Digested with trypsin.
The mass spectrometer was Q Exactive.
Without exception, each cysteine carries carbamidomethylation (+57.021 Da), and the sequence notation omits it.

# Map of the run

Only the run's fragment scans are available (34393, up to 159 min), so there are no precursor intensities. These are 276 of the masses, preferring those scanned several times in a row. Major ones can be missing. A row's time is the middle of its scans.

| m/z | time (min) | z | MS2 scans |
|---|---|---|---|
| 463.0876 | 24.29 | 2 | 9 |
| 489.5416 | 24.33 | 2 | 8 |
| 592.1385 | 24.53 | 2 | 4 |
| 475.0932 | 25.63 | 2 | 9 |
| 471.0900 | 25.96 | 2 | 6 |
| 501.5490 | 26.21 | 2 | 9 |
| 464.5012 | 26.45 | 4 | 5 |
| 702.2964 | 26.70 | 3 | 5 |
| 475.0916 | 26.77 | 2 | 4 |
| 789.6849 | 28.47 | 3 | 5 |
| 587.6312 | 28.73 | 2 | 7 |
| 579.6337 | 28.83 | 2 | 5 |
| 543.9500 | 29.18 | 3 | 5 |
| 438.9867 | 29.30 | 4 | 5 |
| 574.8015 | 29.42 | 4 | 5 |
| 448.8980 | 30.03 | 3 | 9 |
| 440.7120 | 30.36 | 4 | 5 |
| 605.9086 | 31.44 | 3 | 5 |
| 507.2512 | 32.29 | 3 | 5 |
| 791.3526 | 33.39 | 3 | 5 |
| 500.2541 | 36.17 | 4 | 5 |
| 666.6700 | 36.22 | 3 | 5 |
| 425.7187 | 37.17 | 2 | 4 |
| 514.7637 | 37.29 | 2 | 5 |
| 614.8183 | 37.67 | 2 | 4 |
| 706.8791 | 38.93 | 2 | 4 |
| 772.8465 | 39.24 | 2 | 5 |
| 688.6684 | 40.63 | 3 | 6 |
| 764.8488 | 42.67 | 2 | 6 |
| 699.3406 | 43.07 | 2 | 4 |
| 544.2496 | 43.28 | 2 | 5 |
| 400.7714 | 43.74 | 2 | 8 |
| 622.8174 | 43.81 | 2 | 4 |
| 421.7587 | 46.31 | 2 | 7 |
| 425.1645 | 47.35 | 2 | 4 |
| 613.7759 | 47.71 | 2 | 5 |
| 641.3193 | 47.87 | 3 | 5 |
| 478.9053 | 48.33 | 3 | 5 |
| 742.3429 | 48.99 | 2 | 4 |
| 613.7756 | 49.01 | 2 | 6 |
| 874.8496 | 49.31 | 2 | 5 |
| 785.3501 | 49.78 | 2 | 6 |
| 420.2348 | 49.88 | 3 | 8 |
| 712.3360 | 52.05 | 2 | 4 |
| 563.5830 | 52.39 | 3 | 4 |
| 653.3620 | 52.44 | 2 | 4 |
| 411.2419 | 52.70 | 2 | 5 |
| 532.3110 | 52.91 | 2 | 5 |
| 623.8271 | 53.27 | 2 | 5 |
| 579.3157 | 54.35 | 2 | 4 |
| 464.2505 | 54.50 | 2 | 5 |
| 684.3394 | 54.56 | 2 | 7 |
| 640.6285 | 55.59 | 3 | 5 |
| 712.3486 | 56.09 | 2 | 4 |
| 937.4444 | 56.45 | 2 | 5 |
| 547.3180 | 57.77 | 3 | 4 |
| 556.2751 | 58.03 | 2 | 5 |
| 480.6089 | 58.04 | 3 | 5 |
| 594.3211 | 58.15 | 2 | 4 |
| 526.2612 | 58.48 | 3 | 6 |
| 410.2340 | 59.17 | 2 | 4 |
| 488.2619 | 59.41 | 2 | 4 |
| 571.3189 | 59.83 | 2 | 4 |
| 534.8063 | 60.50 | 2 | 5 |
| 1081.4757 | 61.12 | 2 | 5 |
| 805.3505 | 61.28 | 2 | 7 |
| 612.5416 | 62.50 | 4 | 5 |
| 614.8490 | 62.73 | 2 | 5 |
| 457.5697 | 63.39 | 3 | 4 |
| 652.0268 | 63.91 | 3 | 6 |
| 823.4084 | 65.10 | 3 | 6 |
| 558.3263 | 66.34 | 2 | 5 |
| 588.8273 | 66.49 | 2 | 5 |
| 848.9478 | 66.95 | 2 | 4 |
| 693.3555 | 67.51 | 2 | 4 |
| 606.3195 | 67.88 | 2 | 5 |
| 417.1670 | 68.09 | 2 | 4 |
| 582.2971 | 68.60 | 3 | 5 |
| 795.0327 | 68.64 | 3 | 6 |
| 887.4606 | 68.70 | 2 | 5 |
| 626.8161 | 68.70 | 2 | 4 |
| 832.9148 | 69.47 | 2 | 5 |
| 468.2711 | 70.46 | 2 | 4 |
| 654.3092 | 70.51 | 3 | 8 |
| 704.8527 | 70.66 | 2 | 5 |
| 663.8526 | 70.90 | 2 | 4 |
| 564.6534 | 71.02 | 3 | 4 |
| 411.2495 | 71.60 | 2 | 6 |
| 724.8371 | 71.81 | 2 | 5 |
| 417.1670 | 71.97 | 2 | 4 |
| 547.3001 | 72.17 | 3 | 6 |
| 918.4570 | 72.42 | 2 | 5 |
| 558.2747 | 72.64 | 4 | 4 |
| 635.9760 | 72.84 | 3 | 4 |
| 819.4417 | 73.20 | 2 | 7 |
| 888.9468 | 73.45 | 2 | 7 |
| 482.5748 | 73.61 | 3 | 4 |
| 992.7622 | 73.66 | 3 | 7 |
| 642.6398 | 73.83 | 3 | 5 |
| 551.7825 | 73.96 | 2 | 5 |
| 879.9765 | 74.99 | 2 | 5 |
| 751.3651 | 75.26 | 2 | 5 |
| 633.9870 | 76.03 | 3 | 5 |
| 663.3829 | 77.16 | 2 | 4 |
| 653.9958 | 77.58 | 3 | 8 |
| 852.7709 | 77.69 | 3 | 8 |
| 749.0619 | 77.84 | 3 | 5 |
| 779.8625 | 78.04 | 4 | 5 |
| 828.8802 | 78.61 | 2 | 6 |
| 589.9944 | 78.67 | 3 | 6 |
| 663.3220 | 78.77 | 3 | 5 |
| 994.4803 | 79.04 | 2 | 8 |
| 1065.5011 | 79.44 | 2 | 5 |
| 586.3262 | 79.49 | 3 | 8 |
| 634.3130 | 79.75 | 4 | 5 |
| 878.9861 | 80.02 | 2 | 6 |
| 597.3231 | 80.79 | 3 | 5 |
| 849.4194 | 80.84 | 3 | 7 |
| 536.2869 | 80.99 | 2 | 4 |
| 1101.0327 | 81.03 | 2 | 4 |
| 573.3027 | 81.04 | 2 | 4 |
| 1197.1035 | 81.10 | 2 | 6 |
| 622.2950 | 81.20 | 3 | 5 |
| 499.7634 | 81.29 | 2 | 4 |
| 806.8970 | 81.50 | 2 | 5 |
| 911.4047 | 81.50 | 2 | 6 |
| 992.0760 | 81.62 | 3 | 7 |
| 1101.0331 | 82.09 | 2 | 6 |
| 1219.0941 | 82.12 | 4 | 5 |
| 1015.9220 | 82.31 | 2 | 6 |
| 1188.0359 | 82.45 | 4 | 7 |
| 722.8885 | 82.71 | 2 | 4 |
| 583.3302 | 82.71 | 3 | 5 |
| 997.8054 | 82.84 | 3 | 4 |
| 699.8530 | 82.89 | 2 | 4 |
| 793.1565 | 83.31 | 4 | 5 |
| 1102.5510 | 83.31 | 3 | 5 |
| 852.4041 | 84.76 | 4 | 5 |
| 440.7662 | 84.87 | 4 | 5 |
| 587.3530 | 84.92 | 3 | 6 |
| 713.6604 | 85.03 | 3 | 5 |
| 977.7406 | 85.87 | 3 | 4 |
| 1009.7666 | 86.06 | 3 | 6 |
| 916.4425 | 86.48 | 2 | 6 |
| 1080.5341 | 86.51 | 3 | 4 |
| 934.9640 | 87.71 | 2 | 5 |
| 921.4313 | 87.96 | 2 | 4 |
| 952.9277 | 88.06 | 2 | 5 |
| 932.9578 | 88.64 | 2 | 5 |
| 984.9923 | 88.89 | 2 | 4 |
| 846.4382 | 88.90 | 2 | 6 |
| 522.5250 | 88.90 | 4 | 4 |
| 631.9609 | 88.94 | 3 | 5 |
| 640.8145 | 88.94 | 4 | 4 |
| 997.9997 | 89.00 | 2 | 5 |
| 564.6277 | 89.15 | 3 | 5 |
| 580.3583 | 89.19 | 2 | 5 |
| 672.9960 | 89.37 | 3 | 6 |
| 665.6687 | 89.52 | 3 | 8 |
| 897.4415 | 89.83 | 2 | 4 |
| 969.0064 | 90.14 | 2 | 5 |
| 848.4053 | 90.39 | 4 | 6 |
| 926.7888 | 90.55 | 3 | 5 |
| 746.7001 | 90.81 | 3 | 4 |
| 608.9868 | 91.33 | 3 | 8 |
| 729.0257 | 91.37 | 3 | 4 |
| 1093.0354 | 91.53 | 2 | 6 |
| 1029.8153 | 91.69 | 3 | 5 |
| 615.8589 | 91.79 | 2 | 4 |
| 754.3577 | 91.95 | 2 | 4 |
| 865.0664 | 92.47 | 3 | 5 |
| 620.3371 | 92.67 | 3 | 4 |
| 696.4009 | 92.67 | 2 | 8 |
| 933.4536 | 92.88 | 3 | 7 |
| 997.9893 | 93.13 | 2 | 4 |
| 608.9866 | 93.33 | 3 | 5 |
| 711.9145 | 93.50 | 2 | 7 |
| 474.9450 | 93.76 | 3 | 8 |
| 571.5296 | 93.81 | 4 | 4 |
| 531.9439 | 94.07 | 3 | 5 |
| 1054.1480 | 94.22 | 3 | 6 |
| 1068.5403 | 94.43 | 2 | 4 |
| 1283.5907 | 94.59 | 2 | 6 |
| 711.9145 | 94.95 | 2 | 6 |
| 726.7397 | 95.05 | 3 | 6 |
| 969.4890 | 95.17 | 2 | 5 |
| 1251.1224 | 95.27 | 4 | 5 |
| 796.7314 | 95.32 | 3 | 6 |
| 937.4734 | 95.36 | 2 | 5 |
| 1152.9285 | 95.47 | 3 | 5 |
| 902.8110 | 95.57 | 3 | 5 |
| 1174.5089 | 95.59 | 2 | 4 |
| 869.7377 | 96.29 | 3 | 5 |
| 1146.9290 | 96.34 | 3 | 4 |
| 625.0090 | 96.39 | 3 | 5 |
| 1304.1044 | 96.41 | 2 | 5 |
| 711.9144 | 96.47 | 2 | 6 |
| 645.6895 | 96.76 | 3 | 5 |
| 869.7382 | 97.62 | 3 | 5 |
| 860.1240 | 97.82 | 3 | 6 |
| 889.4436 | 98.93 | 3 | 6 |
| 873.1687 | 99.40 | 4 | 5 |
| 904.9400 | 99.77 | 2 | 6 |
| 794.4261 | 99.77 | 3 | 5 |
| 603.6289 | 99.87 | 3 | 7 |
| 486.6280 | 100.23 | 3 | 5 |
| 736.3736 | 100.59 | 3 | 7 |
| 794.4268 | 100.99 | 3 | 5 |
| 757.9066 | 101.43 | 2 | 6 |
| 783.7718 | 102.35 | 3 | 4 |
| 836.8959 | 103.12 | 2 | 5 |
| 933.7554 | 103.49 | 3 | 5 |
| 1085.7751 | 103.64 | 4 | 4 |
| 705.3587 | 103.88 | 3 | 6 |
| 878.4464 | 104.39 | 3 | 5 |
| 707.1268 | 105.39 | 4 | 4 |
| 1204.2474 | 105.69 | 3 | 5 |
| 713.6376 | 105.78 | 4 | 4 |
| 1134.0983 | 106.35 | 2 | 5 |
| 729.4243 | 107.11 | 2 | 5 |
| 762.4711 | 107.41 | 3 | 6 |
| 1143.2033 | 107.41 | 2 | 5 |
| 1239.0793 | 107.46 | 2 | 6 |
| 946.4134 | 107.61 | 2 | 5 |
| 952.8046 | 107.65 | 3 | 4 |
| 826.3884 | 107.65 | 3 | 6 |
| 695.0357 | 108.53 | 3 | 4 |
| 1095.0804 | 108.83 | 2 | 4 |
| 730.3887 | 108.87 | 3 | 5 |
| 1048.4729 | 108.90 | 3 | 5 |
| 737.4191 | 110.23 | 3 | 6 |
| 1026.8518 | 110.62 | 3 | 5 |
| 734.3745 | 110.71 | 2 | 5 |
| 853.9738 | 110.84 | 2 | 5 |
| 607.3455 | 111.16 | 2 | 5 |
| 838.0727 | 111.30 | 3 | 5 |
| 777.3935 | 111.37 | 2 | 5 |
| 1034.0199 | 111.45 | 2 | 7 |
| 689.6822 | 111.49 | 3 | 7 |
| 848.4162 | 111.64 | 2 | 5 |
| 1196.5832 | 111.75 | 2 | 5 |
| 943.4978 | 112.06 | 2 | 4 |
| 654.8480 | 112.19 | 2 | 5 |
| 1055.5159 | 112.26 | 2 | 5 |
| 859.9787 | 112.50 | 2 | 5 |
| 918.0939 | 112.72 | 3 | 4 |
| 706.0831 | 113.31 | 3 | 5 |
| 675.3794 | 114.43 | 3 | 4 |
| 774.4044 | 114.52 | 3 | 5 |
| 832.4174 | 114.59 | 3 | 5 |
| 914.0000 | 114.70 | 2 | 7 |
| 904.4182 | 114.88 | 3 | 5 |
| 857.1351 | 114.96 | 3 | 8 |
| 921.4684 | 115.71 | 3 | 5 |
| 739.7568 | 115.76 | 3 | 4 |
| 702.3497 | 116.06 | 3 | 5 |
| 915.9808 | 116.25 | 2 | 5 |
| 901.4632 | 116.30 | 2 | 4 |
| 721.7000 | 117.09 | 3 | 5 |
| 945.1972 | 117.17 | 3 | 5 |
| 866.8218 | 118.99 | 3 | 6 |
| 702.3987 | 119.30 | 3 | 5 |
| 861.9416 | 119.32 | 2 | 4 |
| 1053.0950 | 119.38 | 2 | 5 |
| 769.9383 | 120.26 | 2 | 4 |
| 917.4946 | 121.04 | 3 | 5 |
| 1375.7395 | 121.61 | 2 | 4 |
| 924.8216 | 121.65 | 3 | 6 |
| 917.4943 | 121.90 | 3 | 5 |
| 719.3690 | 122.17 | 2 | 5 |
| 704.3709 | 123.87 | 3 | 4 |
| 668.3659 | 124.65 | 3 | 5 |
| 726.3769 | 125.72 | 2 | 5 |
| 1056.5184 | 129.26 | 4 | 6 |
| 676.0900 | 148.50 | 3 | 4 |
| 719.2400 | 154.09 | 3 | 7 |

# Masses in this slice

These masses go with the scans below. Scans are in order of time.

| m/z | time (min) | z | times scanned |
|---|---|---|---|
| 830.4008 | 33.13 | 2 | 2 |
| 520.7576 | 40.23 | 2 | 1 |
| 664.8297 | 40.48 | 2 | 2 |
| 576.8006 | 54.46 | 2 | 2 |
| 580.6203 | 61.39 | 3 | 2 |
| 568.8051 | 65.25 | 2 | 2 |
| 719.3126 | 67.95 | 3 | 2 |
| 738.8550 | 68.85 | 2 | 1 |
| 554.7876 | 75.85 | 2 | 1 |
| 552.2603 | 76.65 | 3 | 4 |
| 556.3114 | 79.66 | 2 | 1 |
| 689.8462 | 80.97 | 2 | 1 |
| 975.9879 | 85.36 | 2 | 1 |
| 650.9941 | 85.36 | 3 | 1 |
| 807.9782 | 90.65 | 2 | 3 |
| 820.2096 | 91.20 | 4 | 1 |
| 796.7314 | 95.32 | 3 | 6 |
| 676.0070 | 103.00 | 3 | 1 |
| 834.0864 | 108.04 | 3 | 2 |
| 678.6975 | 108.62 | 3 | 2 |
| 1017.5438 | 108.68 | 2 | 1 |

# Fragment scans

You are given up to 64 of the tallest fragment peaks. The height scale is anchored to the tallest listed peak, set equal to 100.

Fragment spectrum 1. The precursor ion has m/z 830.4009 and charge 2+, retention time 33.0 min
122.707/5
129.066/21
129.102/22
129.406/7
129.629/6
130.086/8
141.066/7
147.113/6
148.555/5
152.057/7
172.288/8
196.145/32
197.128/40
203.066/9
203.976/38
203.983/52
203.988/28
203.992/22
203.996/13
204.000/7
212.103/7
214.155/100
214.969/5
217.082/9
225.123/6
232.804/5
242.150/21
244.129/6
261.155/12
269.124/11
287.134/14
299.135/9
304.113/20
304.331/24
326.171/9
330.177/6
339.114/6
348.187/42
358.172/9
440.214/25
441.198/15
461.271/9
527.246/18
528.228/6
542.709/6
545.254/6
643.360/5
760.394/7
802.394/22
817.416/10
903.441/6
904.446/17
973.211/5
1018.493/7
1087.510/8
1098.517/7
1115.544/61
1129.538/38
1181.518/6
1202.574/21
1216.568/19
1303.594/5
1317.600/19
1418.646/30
Assigned peaks:
mz,ion
129.102,y(1)-H2O
130.086,y(1)-NH3
147.113,y(1)
203.066,internal-DS
212.103,internal-PN
214.155,a(2)
217.082,internal-TD
225.123,b(2)-NH3
242.150,b(2)
244.129,y(2)-NH3
261.155,y(2)
299.135,internal-SPN
304.113,internal-TDS
326.171,b(3)-NH3
330.177,y(3)-H2O
348.187,y(3)
440.214,b(4)-H2O
441.198,b(4)-NH3
461.271,y(4)
527.246,b(5)-H2O
528.228,b(5)-NH3
545.254,b(5)
760.394,y(7)
817.416,y(8)
904.446,y(9)
1018.493,y(10)
1098.517,y(11)-NH3
1115.544,y(11)
1181.518,b(12)-H2O
1202.574,y(12)
1317.600,y(13)
1418.646,y(14)
Sequences that fit: {"QITDSPNSGGNQLSNK": "99%"}

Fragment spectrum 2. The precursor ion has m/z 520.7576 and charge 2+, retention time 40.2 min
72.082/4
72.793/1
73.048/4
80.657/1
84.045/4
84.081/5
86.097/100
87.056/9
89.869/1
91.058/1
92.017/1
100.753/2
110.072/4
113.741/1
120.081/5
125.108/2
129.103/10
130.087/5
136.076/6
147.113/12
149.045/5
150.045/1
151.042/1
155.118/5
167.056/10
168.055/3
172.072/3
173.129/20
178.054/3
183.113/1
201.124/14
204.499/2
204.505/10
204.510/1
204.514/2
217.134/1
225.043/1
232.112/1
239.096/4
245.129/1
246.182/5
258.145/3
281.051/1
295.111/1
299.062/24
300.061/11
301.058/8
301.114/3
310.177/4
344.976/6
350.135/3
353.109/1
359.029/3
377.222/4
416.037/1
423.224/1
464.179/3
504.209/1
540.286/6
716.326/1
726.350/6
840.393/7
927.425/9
Assigned peaks:
mz,ion
72.082,V immonium
84.045,E-H2O immonium
84.081,K-NH3 immonium
86.097,L/I immonium
87.056,N immonium
129.103,y(1)-H2O
130.087,y(1)-NH3
136.076,Y immonium
147.113,y(1)
172.072,internal-NG
173.129,a(2)
183.113,b(2)-H2O
201.124,b(2)
246.182,y(2)
295.111,internal-YM
301.114,internal-NGE
350.135,internal-GEY
377.222,y(3)
464.179,internal-NGEY
540.286,y(4)
726.350,y(6)
840.393,y(7)
927.425,y(8)
Sequences that fit: {"LSNGEYMVK": "99%"}

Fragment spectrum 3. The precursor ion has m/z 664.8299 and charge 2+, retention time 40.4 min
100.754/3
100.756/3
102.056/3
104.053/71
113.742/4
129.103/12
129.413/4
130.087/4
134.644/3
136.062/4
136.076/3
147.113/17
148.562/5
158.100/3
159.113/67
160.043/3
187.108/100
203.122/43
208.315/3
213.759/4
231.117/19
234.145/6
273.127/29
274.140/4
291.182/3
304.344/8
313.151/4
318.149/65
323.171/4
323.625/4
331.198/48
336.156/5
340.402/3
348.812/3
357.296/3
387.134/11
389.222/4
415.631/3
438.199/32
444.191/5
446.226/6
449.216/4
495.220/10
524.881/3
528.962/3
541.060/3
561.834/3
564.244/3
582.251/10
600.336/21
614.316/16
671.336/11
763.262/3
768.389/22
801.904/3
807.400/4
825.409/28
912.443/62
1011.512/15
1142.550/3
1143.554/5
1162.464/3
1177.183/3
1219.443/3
Assigned peaks:
mz,ion
104.053,M immonium
129.103,y(1)-H2O
130.087,y(1)-NH3
147.113,y(1)
159.113,a(2)
187.108,b(2)
203.122,internal-VM-CO
231.117,internal-VM
234.145,y(2)
318.149,b(3)
323.171,internal-PGPA
331.198,y(3)
438.199,internal-PGPAD
446.226,y(4)
614.316,y(6)
671.336,y(7)
768.389,y(8)
807.400,y(9)-H2O
825.409,y(9)
912.443,y(10)
1011.512,y(11)
1142.550,y(12)
Sequences that fit: {"SVMVSGPGPADPSK": "99%"}

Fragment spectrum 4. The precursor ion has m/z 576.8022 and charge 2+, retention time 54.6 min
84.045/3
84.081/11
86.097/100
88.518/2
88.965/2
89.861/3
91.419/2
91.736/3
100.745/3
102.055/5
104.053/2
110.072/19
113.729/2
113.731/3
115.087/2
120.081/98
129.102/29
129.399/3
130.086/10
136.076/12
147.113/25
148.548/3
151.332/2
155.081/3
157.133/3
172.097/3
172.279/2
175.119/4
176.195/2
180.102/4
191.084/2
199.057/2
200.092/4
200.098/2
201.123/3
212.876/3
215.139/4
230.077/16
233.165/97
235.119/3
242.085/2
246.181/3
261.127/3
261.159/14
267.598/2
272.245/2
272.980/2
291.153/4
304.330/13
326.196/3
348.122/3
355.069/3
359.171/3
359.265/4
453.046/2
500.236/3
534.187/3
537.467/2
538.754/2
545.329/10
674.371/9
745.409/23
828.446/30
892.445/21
Assigned peaks:
mz,ion
84.045,E-H2O immonium
84.081,K-NH3 immonium
86.097,L/I immonium
102.055,E immonium
104.053,M immonium
120.081,F immonium
129.102,y(1)-H2O
130.086,y(1)-NH3
147.113,y(1)
233.165,a(2)
246.181,y(2)
261.127,internal-IM[+15.9949]
261.159,b(2)
348.122,internal-M[+15.9949]AE
359.265,y(3)
545.329,y(5)
674.371,y(6)
745.409,y(7)
828.446,y(8)-CH4SO
892.445,y(8)
Sequences that fit: {"FIM[+15.9949]AEGELVK": "99%"}

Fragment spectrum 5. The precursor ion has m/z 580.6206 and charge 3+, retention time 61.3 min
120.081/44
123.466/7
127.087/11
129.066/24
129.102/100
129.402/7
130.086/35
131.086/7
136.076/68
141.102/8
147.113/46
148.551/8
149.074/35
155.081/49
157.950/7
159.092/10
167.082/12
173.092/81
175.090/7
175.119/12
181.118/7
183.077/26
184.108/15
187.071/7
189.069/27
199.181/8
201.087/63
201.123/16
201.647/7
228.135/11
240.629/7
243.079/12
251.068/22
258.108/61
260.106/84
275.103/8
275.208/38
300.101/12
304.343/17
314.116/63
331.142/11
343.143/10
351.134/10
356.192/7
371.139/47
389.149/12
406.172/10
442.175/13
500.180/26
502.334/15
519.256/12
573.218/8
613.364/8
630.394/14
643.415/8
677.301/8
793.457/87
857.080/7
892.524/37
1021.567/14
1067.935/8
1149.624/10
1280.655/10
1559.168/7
Assigned peaks:
mz,ion
129.066,internal-GA
129.102,y(1)-H2O
130.086,y(1)-NH3
136.076,Y immonium
147.113,y(1)
173.092,a(2)
183.077,b(2)-H2O
189.069,internal-MG
201.087,b(2)
228.135,internal-NL
258.108,internal-GAE
260.106,internal-MQ
275.208,y(2)
314.116,b(3)-H2O
331.142,internal-AMQ
356.192,internal-QNL
389.149,internal-MGAE
406.172,internal-YQN
442.175,b(4)-H2O
502.334,y(4)
519.256,internal-YQNL
573.218,b(5)-H2O
613.364,y(5)-NH3
630.394,y(5)
793.457,y(6)
892.524,y(7)
1021.567,y(8)
1149.624,y(10)
1280.655,y(11)
Sequences that fit: {"EAMQMGAEVYQNLKK": "99%"}

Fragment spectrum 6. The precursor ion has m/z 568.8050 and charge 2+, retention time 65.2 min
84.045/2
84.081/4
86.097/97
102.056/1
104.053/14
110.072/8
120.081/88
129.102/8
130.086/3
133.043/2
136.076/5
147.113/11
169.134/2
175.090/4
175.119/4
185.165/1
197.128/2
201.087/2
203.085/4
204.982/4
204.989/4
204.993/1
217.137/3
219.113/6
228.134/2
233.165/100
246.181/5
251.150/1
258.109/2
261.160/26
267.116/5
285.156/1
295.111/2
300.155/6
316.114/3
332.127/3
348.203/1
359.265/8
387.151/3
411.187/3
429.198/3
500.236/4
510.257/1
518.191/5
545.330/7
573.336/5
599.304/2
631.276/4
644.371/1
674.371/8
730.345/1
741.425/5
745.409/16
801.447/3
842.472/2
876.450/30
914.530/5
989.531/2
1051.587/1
Against scan 4, this peptide measures about 15.99 Da lighter. The peaks in common include that scan's b(2), y(1), y(2), y(3), y(5), y(6) and y(7). Moved by the same mass: scan 4's y(8) to 876.450.
Assigned peaks:
mz,ion
84.045,E-H2O immonium
84.081,K-NH3 immonium
86.097,L/I immonium
102.056,E immonium
104.053,M immonium
120.081,F immonium
129.102,y(1)-H2O
130.086,y(1)-NH3
147.113,y(1)
175.090,internal-MA-CO
201.087,internal-AE
203.085,internal-MA
233.165,a(2)
246.181,y(2)
258.109,internal-AEG
261.160,b(2)
300.155,internal-GEL
316.114,internal-EGE
332.127,internal-MAE
359.265,y(3)
387.151,internal-AEGE
429.198,internal-EGEL
545.330,y(5)
674.371,y(6)
745.409,y(7)
876.450,y(8)
989.531,y(9)
Sequences that fit: {"FIMAEGELVK": "99%"}

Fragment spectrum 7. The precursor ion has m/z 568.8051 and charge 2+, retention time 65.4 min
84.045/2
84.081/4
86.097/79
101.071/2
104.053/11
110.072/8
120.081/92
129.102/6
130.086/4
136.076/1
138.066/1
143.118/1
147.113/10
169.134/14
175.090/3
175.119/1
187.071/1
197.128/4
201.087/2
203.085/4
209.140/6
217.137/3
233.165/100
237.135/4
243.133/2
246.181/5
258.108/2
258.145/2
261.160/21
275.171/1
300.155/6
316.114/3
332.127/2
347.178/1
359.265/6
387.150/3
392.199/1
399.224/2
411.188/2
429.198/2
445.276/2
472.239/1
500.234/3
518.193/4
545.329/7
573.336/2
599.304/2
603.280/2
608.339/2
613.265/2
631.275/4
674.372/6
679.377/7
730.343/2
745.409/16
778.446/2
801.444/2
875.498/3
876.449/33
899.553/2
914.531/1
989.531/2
Same precursor as scan 6 and at about the same time. Recurring here: scan 6's y(1), y(2), y(3), y(5), y(6), y(7), y(8) and y(9).
Assigned peaks:
mz,ion
84.045,E-H2O immonium
84.081,K-NH3 immonium
86.097,L/I immonium
104.053,M immonium
120.081,F immonium
129.102,y(1)-H2O
130.086,y(1)-NH3
147.113,y(1)
175.090,internal-MA-CO
187.071,internal-EG
201.087,internal-AE
203.085,internal-MA
233.165,a(2)
243.133,internal-EL
246.181,y(2)
258.108,internal-AEG
261.160,b(2)
300.155,internal-GEL
316.114,internal-EGE
332.127,internal-MAE
359.265,y(3)
387.150,internal-AEGE
392.199,b(3)
399.224,internal-GELV
429.198,internal-EGEL
545.329,y(5)
674.372,y(6)
745.409,y(7)
876.449,y(8)
989.531,y(9)
Sequences that fit: {"FIMAEGELVK": "99%"}

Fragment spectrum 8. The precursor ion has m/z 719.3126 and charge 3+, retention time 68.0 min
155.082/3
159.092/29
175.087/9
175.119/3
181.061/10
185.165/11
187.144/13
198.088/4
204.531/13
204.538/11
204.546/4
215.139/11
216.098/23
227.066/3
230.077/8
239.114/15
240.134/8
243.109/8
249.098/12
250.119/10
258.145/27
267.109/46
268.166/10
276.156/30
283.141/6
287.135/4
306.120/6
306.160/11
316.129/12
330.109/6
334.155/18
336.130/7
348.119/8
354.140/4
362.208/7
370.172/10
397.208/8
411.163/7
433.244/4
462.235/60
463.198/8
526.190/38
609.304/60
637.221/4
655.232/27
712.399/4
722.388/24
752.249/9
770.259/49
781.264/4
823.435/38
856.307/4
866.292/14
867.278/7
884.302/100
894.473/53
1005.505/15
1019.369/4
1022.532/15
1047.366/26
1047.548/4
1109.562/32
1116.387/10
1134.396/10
Assigned peaks:
mz,ion
159.092,W immonium
187.144,internal-TI-CO
198.088,internal-SQ-H2O
215.139,internal-TI
216.098,internal-SQ
230.077,internal-DN
239.114,a(2)
249.098,b(2)-H2O
258.145,y(2)-H2O
267.109,b(2)
276.156,y(2)
287.135,internal-SQA
306.160,internal-FW-CO
316.129,internal-WE
334.155,internal-FW
336.130,b(3)-H2O
354.140,b(3)
362.208,internal-TIF
411.163,b(4)
433.244,internal-ATIF
462.235,y(3)
463.198,internal-FWE
526.190,b(5)
609.304,y(4)
637.221,b(6)-H2O
655.232,b(6)
722.388,y(5)
752.249,b(7)-H2O
770.259,b(7)
823.435,y(6)
856.307,a(8)
866.292,b(8)-H2O
867.278,b(8)-NH3
884.302,b(8)
894.473,y(7)
1005.505,y(8)-NH3
1019.369,a(9)
1022.532,y(8)
1047.366,b(9)
1109.562,y(9)
1116.387,b(10)-H2O
1134.396,b(10)
Sequences that fit: {"HESGDEDNYSQATIFWEK": "99%"}

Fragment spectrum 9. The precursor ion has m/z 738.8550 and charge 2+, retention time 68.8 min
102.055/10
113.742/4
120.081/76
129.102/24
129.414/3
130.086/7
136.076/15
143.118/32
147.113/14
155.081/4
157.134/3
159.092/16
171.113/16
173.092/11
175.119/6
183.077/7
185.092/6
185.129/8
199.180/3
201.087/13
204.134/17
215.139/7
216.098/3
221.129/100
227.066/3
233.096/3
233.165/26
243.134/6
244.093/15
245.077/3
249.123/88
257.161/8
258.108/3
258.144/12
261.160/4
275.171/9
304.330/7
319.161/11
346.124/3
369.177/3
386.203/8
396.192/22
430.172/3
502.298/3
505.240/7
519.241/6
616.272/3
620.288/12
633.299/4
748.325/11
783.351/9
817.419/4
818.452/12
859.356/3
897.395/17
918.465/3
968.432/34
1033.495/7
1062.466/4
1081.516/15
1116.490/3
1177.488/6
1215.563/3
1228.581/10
Assigned peaks:
mz,ion
102.055,E immonium
120.081,F immonium
129.102,y(1)-H2O
130.086,y(1)-NH3
136.076,Y immonium
147.113,y(1)
157.134,internal-IA-CO
185.129,internal-IA
221.129,a(2)
227.066,internal-DE-H2O
233.165,internal-FI-CO
245.077,internal-DE
249.123,b(2)
257.161,y(2)-H2O
258.108,internal-EQ
258.144,y(2)-NH3
261.160,internal-FI
275.171,y(2)
346.124,internal-TDE
386.203,y(3)-H2O
396.192,b(3)
519.241,y(4)
620.288,y(5)
783.351,y(6)
897.395,y(7)
968.432,y(8)
1081.516,y(9)
1228.581,y(10)
Sequences that fit: {"TFFIANYTDEQK": "99%"}

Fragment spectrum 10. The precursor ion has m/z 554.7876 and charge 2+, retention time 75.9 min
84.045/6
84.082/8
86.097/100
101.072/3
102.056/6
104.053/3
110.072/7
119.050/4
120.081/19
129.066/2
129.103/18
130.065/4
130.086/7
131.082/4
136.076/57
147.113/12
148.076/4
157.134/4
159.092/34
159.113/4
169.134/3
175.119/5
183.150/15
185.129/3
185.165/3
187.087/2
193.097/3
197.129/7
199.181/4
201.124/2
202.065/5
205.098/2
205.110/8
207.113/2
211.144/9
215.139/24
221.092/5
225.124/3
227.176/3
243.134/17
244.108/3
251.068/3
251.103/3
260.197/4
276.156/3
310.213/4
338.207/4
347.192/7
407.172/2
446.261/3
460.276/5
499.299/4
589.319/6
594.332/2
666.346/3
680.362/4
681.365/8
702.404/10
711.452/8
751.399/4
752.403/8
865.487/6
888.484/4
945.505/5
Assigned peaks:
mz,ion
84.045,E-H2O immonium
84.082,K-NH3 immonium
86.097,L/I immonium
102.056,E immonium
129.103,y(1)-H2O
130.086,y(1)-NH3
136.076,Y immonium
147.113,y(1)
157.134,internal-IA-CO
159.092,W immonium
185.129,internal-IA
193.097,a(2)
215.139,internal-LE-CO
221.092,b(2)
225.124,internal-LE-H2O
243.134,internal-LE
244.108,internal-GW
276.156,y(2)
347.192,y(3)
407.172,b(3)
460.276,y(4)
589.319,y(5)
702.404,y(6)
888.484,y(7)
945.505,y(8)
Sequences that fit: {"YGWLEIAEK": "99%"}

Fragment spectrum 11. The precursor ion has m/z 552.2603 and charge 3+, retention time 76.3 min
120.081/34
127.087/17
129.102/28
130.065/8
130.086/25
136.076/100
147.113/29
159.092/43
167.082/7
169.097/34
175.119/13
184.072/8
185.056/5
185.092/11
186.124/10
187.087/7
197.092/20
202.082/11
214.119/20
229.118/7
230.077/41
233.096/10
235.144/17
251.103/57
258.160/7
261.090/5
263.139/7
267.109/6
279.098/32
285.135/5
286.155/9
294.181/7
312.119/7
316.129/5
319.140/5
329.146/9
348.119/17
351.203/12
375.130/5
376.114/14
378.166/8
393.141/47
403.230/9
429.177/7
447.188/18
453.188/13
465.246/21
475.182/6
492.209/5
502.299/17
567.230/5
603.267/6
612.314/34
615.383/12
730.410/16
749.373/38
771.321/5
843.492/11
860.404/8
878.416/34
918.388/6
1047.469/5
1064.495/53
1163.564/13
Assigned peaks: nothing assigned
Sequences that fit: not identified

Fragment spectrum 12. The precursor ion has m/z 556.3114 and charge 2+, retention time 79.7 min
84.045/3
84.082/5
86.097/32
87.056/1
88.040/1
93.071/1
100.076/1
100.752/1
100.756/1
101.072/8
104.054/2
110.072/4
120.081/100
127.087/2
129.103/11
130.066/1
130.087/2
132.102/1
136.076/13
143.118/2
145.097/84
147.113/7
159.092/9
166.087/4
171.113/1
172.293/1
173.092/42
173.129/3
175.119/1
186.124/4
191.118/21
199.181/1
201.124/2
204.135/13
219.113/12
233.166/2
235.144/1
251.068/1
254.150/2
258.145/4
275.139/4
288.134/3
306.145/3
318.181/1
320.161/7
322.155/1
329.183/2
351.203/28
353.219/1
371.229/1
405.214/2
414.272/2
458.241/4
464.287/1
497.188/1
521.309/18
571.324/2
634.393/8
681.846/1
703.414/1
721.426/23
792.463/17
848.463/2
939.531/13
Assigned peaks:
mz,ion
84.082,K-NH3 immonium
86.097,L/I immonium
120.081,F immonium
129.103,y(1)-H2O
130.087,y(1)-NH3
143.118,internal-IG-CO
145.097,a(2)
147.113,y(1)
171.113,internal-IG
173.092,b(2)
173.129,internal-SI-CO
186.124,y(2)-H2O
191.118,internal-AF-CO
201.124,internal-SI
204.135,y(2)
219.113,internal-AF
258.145,internal-SIG
288.134,internal-FAS-H2O
306.145,internal-FAS
318.181,internal-GIF
320.161,b(3)
329.183,internal-ASIG
351.203,y(3)
371.229,internal-SIGI
464.287,y(4)
521.309,y(5)
634.393,y(6)
703.414,y(7)-H2O
721.426,y(7)
792.463,y(8)
939.531,y(9)
Sequences that fit: {"TAFASIGIFGK": "99%"}

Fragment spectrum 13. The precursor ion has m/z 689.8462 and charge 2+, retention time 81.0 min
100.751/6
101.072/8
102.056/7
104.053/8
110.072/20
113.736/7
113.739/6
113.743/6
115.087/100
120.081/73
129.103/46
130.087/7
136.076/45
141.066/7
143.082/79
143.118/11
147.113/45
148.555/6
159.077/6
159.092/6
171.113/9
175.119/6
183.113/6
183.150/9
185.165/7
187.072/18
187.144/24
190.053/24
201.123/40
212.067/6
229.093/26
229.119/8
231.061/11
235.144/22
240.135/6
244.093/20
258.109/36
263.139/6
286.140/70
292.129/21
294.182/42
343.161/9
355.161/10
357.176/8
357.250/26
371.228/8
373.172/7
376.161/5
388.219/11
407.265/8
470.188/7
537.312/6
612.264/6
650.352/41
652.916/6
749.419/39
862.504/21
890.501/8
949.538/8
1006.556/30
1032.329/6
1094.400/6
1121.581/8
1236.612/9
Assigned peaks:
mz,ion
102.056,E immonium
115.087,a(2)
120.081,F immonium
129.103,y(1)-H2O
130.087,y(1)-NH3
143.082,b(2)
147.113,y(1)
159.077,internal-AD-CO
183.113,internal-SL-H2O
187.072,internal-AD
201.123,internal-SL
231.061,internal-DD
244.093,internal-NE
258.109,b(3)
294.182,y(2)
343.161,internal-VNE
357.176,internal-NEI
373.172,internal-DGSL
407.265,y(3)
612.264,b(7)-H2O
650.352,y(5)
749.419,y(6)
862.504,y(7)
949.538,y(8)
1006.556,y(9)
1121.581,y(10)
1236.612,y(11)
Sequences that fit: {"AADDGSLVNEIFK": "99%"}

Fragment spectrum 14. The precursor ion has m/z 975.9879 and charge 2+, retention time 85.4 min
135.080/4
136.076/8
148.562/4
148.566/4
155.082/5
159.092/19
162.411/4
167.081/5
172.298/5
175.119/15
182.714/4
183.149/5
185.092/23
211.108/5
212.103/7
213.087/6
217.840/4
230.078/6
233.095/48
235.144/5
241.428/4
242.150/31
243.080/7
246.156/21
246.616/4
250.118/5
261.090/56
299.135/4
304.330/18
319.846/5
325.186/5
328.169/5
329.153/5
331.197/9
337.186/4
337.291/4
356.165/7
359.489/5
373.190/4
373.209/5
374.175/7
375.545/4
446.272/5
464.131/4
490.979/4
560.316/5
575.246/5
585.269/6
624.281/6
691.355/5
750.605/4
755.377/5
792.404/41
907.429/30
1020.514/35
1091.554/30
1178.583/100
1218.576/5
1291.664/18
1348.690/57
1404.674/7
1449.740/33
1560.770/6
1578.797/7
Assigned peaks:
mz,ion
175.119,y(1)
233.095,a(2)
242.150,internal-IQ
243.080,b(2)-H2O
246.156,y(2)
261.090,b(2)
356.165,b(3)-H2O
373.190,internal-MIQ
374.175,b(3)
446.272,y(4)
560.316,y(5)
585.269,b(5)-H2O
691.355,y(6)
755.377,b(7)-H2O
792.404,y(7)
907.429,y(8)
1020.514,y(9)
1091.554,y(10)
1178.583,y(11)
1291.664,y(12)
1348.690,y(13)
1449.740,y(14)
1560.770,y(15)-NH3
Sequences that fit: {"EMIQTGISAIDTMNSIAR": "99%"}

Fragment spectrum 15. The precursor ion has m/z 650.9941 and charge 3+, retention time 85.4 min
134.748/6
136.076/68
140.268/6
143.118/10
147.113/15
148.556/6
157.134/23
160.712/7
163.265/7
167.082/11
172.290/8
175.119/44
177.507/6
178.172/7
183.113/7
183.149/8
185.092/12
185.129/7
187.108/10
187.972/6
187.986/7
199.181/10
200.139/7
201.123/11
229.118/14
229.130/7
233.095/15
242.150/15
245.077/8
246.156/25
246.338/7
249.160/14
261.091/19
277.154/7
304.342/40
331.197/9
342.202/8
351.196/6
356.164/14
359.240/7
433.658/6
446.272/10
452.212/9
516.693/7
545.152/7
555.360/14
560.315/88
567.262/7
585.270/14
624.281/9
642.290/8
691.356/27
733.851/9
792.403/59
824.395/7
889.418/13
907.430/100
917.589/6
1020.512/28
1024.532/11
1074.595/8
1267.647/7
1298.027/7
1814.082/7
The same neutral mass as scan 14, at another charge and at about the same time. Recurring here: that scan's y(1), y(2), y(4), y(5), y(6), y(7), y(8) and y(9).
Assigned peaks:
mz,ion
157.134,internal-AI-CO
175.119,y(1)
183.113,internal-IS-H2O
185.129,internal-AI
201.123,internal-IS
229.118,internal-ID
229.130,y(2)-NH3
233.095,a(2)
242.150,internal-IQ
246.156,y(2)
261.091,b(2)
356.164,b(3)-H2O
359.240,y(3)
446.272,y(4)
560.315,y(5)
585.270,b(5)-H2O
642.290,b(6)-H2O
691.356,y(6)
792.403,y(7)
889.418,y(8)-H2O
907.430,y(8)
1020.512,y(9)
Sequences that fit: {"EMIQTGISAIDTMNSIAR": "99%"}

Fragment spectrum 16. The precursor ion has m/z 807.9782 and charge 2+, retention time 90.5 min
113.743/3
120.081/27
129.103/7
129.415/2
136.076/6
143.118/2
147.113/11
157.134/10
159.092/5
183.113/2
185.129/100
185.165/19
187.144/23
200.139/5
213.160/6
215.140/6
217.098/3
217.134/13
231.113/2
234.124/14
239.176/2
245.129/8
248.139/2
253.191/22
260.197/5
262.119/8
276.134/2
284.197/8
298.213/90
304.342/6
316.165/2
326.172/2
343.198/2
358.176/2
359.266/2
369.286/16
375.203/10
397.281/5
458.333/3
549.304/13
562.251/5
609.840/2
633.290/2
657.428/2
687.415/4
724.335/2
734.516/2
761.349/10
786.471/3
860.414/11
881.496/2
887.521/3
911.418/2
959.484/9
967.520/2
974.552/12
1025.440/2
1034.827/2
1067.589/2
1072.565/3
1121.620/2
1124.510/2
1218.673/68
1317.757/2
Assigned peaks:
mz,ion
120.081,F immonium
129.103,y(1)-H2O
147.113,y(1)
157.134,a(2)
185.129,b(2)
185.165,internal-LV-CO
213.160,internal-LV
217.134,internal-PF-CO
245.129,internal-PF
260.197,y(2)
284.197,internal-ALV
298.213,b(3)
359.266,y(3)
369.286,a(4)
397.281,b(4)
458.333,y(4)
562.251,internal-PFSTE
609.840,y(11)++
633.290,internal-PFSTEA
657.428,y(6)
786.471,y(7)
887.521,y(8)
974.552,y(9)
1121.620,y(10)
1218.673,y(11)
Sequences that fit: {"IALVPFSTEAQVVLK": "75%"}

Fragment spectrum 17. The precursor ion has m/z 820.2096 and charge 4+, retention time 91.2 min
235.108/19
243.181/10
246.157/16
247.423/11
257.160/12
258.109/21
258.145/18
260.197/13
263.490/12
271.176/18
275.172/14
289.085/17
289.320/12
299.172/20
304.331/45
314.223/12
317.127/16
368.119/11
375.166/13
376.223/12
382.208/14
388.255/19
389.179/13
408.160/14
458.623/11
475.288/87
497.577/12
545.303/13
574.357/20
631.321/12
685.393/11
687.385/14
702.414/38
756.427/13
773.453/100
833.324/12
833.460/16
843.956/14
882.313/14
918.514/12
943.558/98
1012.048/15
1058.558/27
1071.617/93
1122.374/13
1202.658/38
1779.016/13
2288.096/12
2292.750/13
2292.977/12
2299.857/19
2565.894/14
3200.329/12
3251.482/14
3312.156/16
Assigned peaks:
mz,ion
257.160,y(2)-H2O
258.145,y(2)-NH3
275.172,y(2)
299.172,internal-AQV
317.127,internal-MGAG
375.166,internal-NPY
388.255,y(3)
475.288,y(4)
574.357,y(5)
631.321,b(6)
685.393,y(6)-NH3
702.414,y(6)
756.427,y(7)-NH3
773.453,y(7)
943.558,y(9)
1071.617,y(11)
1202.658,y(12)
Sequences that fit: {"KNPYGAPQKPVNTVAVIGAGLMGAGIAQVSLQK": "90%"}

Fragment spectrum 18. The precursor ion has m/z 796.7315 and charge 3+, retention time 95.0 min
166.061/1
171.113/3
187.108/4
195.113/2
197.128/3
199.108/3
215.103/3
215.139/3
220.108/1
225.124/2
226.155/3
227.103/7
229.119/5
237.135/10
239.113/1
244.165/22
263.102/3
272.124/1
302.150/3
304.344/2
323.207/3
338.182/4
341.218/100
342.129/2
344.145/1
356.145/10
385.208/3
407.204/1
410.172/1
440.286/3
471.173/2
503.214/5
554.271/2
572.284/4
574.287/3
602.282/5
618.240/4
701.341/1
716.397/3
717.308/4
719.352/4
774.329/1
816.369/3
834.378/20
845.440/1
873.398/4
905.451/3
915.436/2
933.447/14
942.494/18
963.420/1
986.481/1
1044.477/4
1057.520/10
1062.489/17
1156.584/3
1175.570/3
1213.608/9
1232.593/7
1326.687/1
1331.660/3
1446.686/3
Assigned peaks:
mz,ion
171.113,y(3)++
187.108,internal-DV-CO
195.113,internal-PP
197.128,internal-VP
199.108,internal-PE-CO
215.103,internal-DV
226.155,y(2)-H2O
227.103,internal-PE
229.119,internal-VE
237.135,b(2)
239.113,internal-HT
244.165,y(2)
263.102,internal-FD
272.124,internal-GVD
323.207,y(3)-H2O
338.182,b(3)
341.218,y(3)
342.129,internal-DPE
344.145,internal-DVE
356.145,internal-PEE
385.208,internal-LGVD
407.204,b(4)-H2O
410.172,internal-FFD
440.286,y(4)
471.173,internal-DPEE
503.214,internal-PEEF
554.271,b(5)-H2O
572.284,b(5)
602.282,internal-PEEFV
701.341,b(6)-H2O
716.397,y(6)
719.352,b(6)
816.369,b(7)-H2O
834.378,b(7)
845.440,y(7)
905.451,a(8)
915.436,b(8)-H2O
933.447,b(8)
942.494,y(8)
1044.477,b(9)-H2O
1057.520,y(9)
1062.489,b(9)
1156.584,y(10)
1175.570,b(10)
1213.608,y(11)
1232.593,b(11)
1326.687,y(12)
1331.660,b(12)
1446.686,b(13)
Sequences that fit: {"VHTSFFDVELGVDPEEFVPPK": "99%"}

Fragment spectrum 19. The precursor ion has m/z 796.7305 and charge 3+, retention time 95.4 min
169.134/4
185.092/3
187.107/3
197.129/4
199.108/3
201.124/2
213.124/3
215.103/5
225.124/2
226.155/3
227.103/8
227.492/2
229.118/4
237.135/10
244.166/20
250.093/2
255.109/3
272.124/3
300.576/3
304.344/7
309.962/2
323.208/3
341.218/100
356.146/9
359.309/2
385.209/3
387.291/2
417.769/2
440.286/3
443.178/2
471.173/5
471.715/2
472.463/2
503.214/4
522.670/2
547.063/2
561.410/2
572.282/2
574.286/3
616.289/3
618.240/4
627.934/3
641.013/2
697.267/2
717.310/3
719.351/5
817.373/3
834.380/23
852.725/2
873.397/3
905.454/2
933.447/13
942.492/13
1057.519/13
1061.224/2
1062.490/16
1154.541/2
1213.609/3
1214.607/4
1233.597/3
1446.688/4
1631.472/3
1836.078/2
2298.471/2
Same precursor as scan 18 and at about the same time. Shared peaks include that scan's b(9), b(13), y(2), y(3), y(4), y(8), y(9) and y(11).
Assigned peaks:
mz,ion
169.134,internal-VP-CO
187.107,internal-DV-CO
197.129,internal-VP
199.108,internal-PE-CO
201.124,internal-VE-CO
215.103,internal-DV
226.155,y(2)-H2O
227.103,internal-PE
229.118,internal-VE
237.135,b(2)
244.166,y(2)
272.124,internal-GVD
323.208,y(3)-H2O
341.218,y(3)
356.146,internal-PEE
385.209,internal-LGVD
440.286,y(4)
471.173,internal-DPEE
503.214,internal-PEEF
572.282,b(5)
719.351,b(6)
834.380,b(7)
905.454,a(8)
933.447,b(8)
942.492,y(8)
1057.519,y(9)
1062.490,b(9)
1213.609,y(11)
1214.607,y(11) M+1
1446.688,b(13)
Sequences that fit: {"VHTSFFDVELGVDPEEFVPPK": "99%"}

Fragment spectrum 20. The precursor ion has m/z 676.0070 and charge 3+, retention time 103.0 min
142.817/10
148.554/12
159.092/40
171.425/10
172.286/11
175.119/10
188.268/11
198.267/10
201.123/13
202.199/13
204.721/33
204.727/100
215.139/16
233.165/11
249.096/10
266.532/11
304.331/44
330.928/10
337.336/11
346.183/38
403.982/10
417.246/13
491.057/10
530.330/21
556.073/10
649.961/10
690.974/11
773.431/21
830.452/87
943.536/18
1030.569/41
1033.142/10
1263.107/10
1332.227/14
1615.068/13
Assigned peaks:
mz,ion
159.092,W immonium
175.119,y(1)
233.165,a(2)
417.246,y(3)
530.330,y(4)
773.431,y(6)
830.452,y(7)
943.536,y(8)
1030.569,y(9)
Sequences that fit: {"LFNSGSQDFSLGGWLLER": "90%"}

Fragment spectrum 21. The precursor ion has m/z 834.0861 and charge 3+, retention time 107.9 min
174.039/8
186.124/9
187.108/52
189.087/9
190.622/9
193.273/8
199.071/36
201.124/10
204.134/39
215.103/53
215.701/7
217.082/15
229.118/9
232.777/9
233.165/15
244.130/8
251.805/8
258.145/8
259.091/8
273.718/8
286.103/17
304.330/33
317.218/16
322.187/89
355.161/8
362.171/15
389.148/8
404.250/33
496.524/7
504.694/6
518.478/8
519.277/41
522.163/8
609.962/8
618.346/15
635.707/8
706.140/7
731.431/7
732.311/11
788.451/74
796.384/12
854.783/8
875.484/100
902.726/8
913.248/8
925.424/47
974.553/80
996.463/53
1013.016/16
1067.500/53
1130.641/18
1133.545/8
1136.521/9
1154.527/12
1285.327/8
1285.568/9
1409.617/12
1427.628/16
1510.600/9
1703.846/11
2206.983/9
Assigned peaks:
mz,ion
186.124,y(2)-H2O
187.108,y(2)-NH3
189.087,internal-SE-CO
199.071,internal-SE-H2O
201.124,a(2)
204.134,y(2)
215.103,internal-VD
217.082,internal-SE
229.118,b(2)
244.130,internal-SGV
258.145,internal-SGL
259.091,internal-EE
317.218,y(3)
404.250,y(4)
519.277,y(5)
618.346,y(6)
731.431,y(7)
788.451,y(8)
796.384,b(7)
875.484,y(9)
925.424,b(8)
974.553,y(10)
996.463,b(9)
1067.500,b(10)
1130.641,y(12)
1136.521,b(11)-H2O
1154.527,b(11)
1409.617,b(14)-H2O
1427.628,b(14)
Sequences that fit: {"DLSHTLEEAASESGVVSGLVDSIGK": "99%"}

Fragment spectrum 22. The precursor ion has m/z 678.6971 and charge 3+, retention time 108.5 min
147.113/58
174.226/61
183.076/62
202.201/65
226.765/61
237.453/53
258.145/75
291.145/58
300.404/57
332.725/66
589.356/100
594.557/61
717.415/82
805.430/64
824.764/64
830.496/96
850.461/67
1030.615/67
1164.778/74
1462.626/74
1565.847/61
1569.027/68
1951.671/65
Assigned peaks:
mz,ion
147.113,y(1)
183.076,b(2)-H2O
258.145,y(2)-H2O
589.356,y(5)
717.415,y(6)
830.496,y(7)
1030.615,y(9)
Sequences that fit: {"EALDSAVGGGFSLIQTLVEK": "90%"}

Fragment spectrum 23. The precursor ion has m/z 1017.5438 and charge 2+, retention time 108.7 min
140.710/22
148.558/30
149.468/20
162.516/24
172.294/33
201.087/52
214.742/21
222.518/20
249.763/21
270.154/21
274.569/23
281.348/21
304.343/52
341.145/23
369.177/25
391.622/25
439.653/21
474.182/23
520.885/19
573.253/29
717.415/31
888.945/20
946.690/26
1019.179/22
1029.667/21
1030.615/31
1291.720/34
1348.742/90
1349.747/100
Assigned peaks:
mz,ion
201.087,b(2)
717.415,y(6)
1030.615,y(9)
1291.720,y(12)
1348.742,y(13)
1349.747,y(13) M+1
Sequences that fit: {"EALDSAVGGGFSLIQTLVEK": "90%"}

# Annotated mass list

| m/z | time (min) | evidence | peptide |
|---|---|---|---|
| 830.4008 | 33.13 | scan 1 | QITDSPNSGGNQLSNK |
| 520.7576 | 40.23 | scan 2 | LSNGEYMVK |
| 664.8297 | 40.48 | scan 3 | SVMVSGPGPADPSK |
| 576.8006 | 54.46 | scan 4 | FIM[+15.9949]AEGELVK |
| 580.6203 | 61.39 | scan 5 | EAMQMGAEVYQNLKK |
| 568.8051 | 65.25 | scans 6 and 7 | FIMAEGELVK |
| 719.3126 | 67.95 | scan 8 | HESGDEDNYSQATIFWEK |
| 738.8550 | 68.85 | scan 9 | TFFIANYTDEQK |
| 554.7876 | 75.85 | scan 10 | YGWLEIAEK |
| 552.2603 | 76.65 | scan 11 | unassigned |
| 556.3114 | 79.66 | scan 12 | TAFASIGIFGK |
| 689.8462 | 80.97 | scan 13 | AADDGSLVNEIFK |
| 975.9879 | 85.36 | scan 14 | EMIQTGISAIDTMNSIAR |
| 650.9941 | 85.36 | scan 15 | EMIQTGISAIDTMNSIAR |
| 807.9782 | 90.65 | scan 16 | IALVPFSTEAQVVLK (uncertain) |
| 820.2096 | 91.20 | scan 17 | KNPYGAPQKPVNTVAVIGAGLMGAGIAQVSLQK |
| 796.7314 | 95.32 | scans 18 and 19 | VHTSFFDVELGVDPEEFVPPK |
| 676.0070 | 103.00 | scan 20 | LFNSGSQDFSLGGWLLER |
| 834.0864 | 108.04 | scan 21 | DLSHTLEEAASESGVVSGLVDSIGK |
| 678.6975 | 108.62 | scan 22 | EALDSAVGGGFSLIQTLVEK |
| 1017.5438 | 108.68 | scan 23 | EALDSAVGGGFSLIQTLVEK |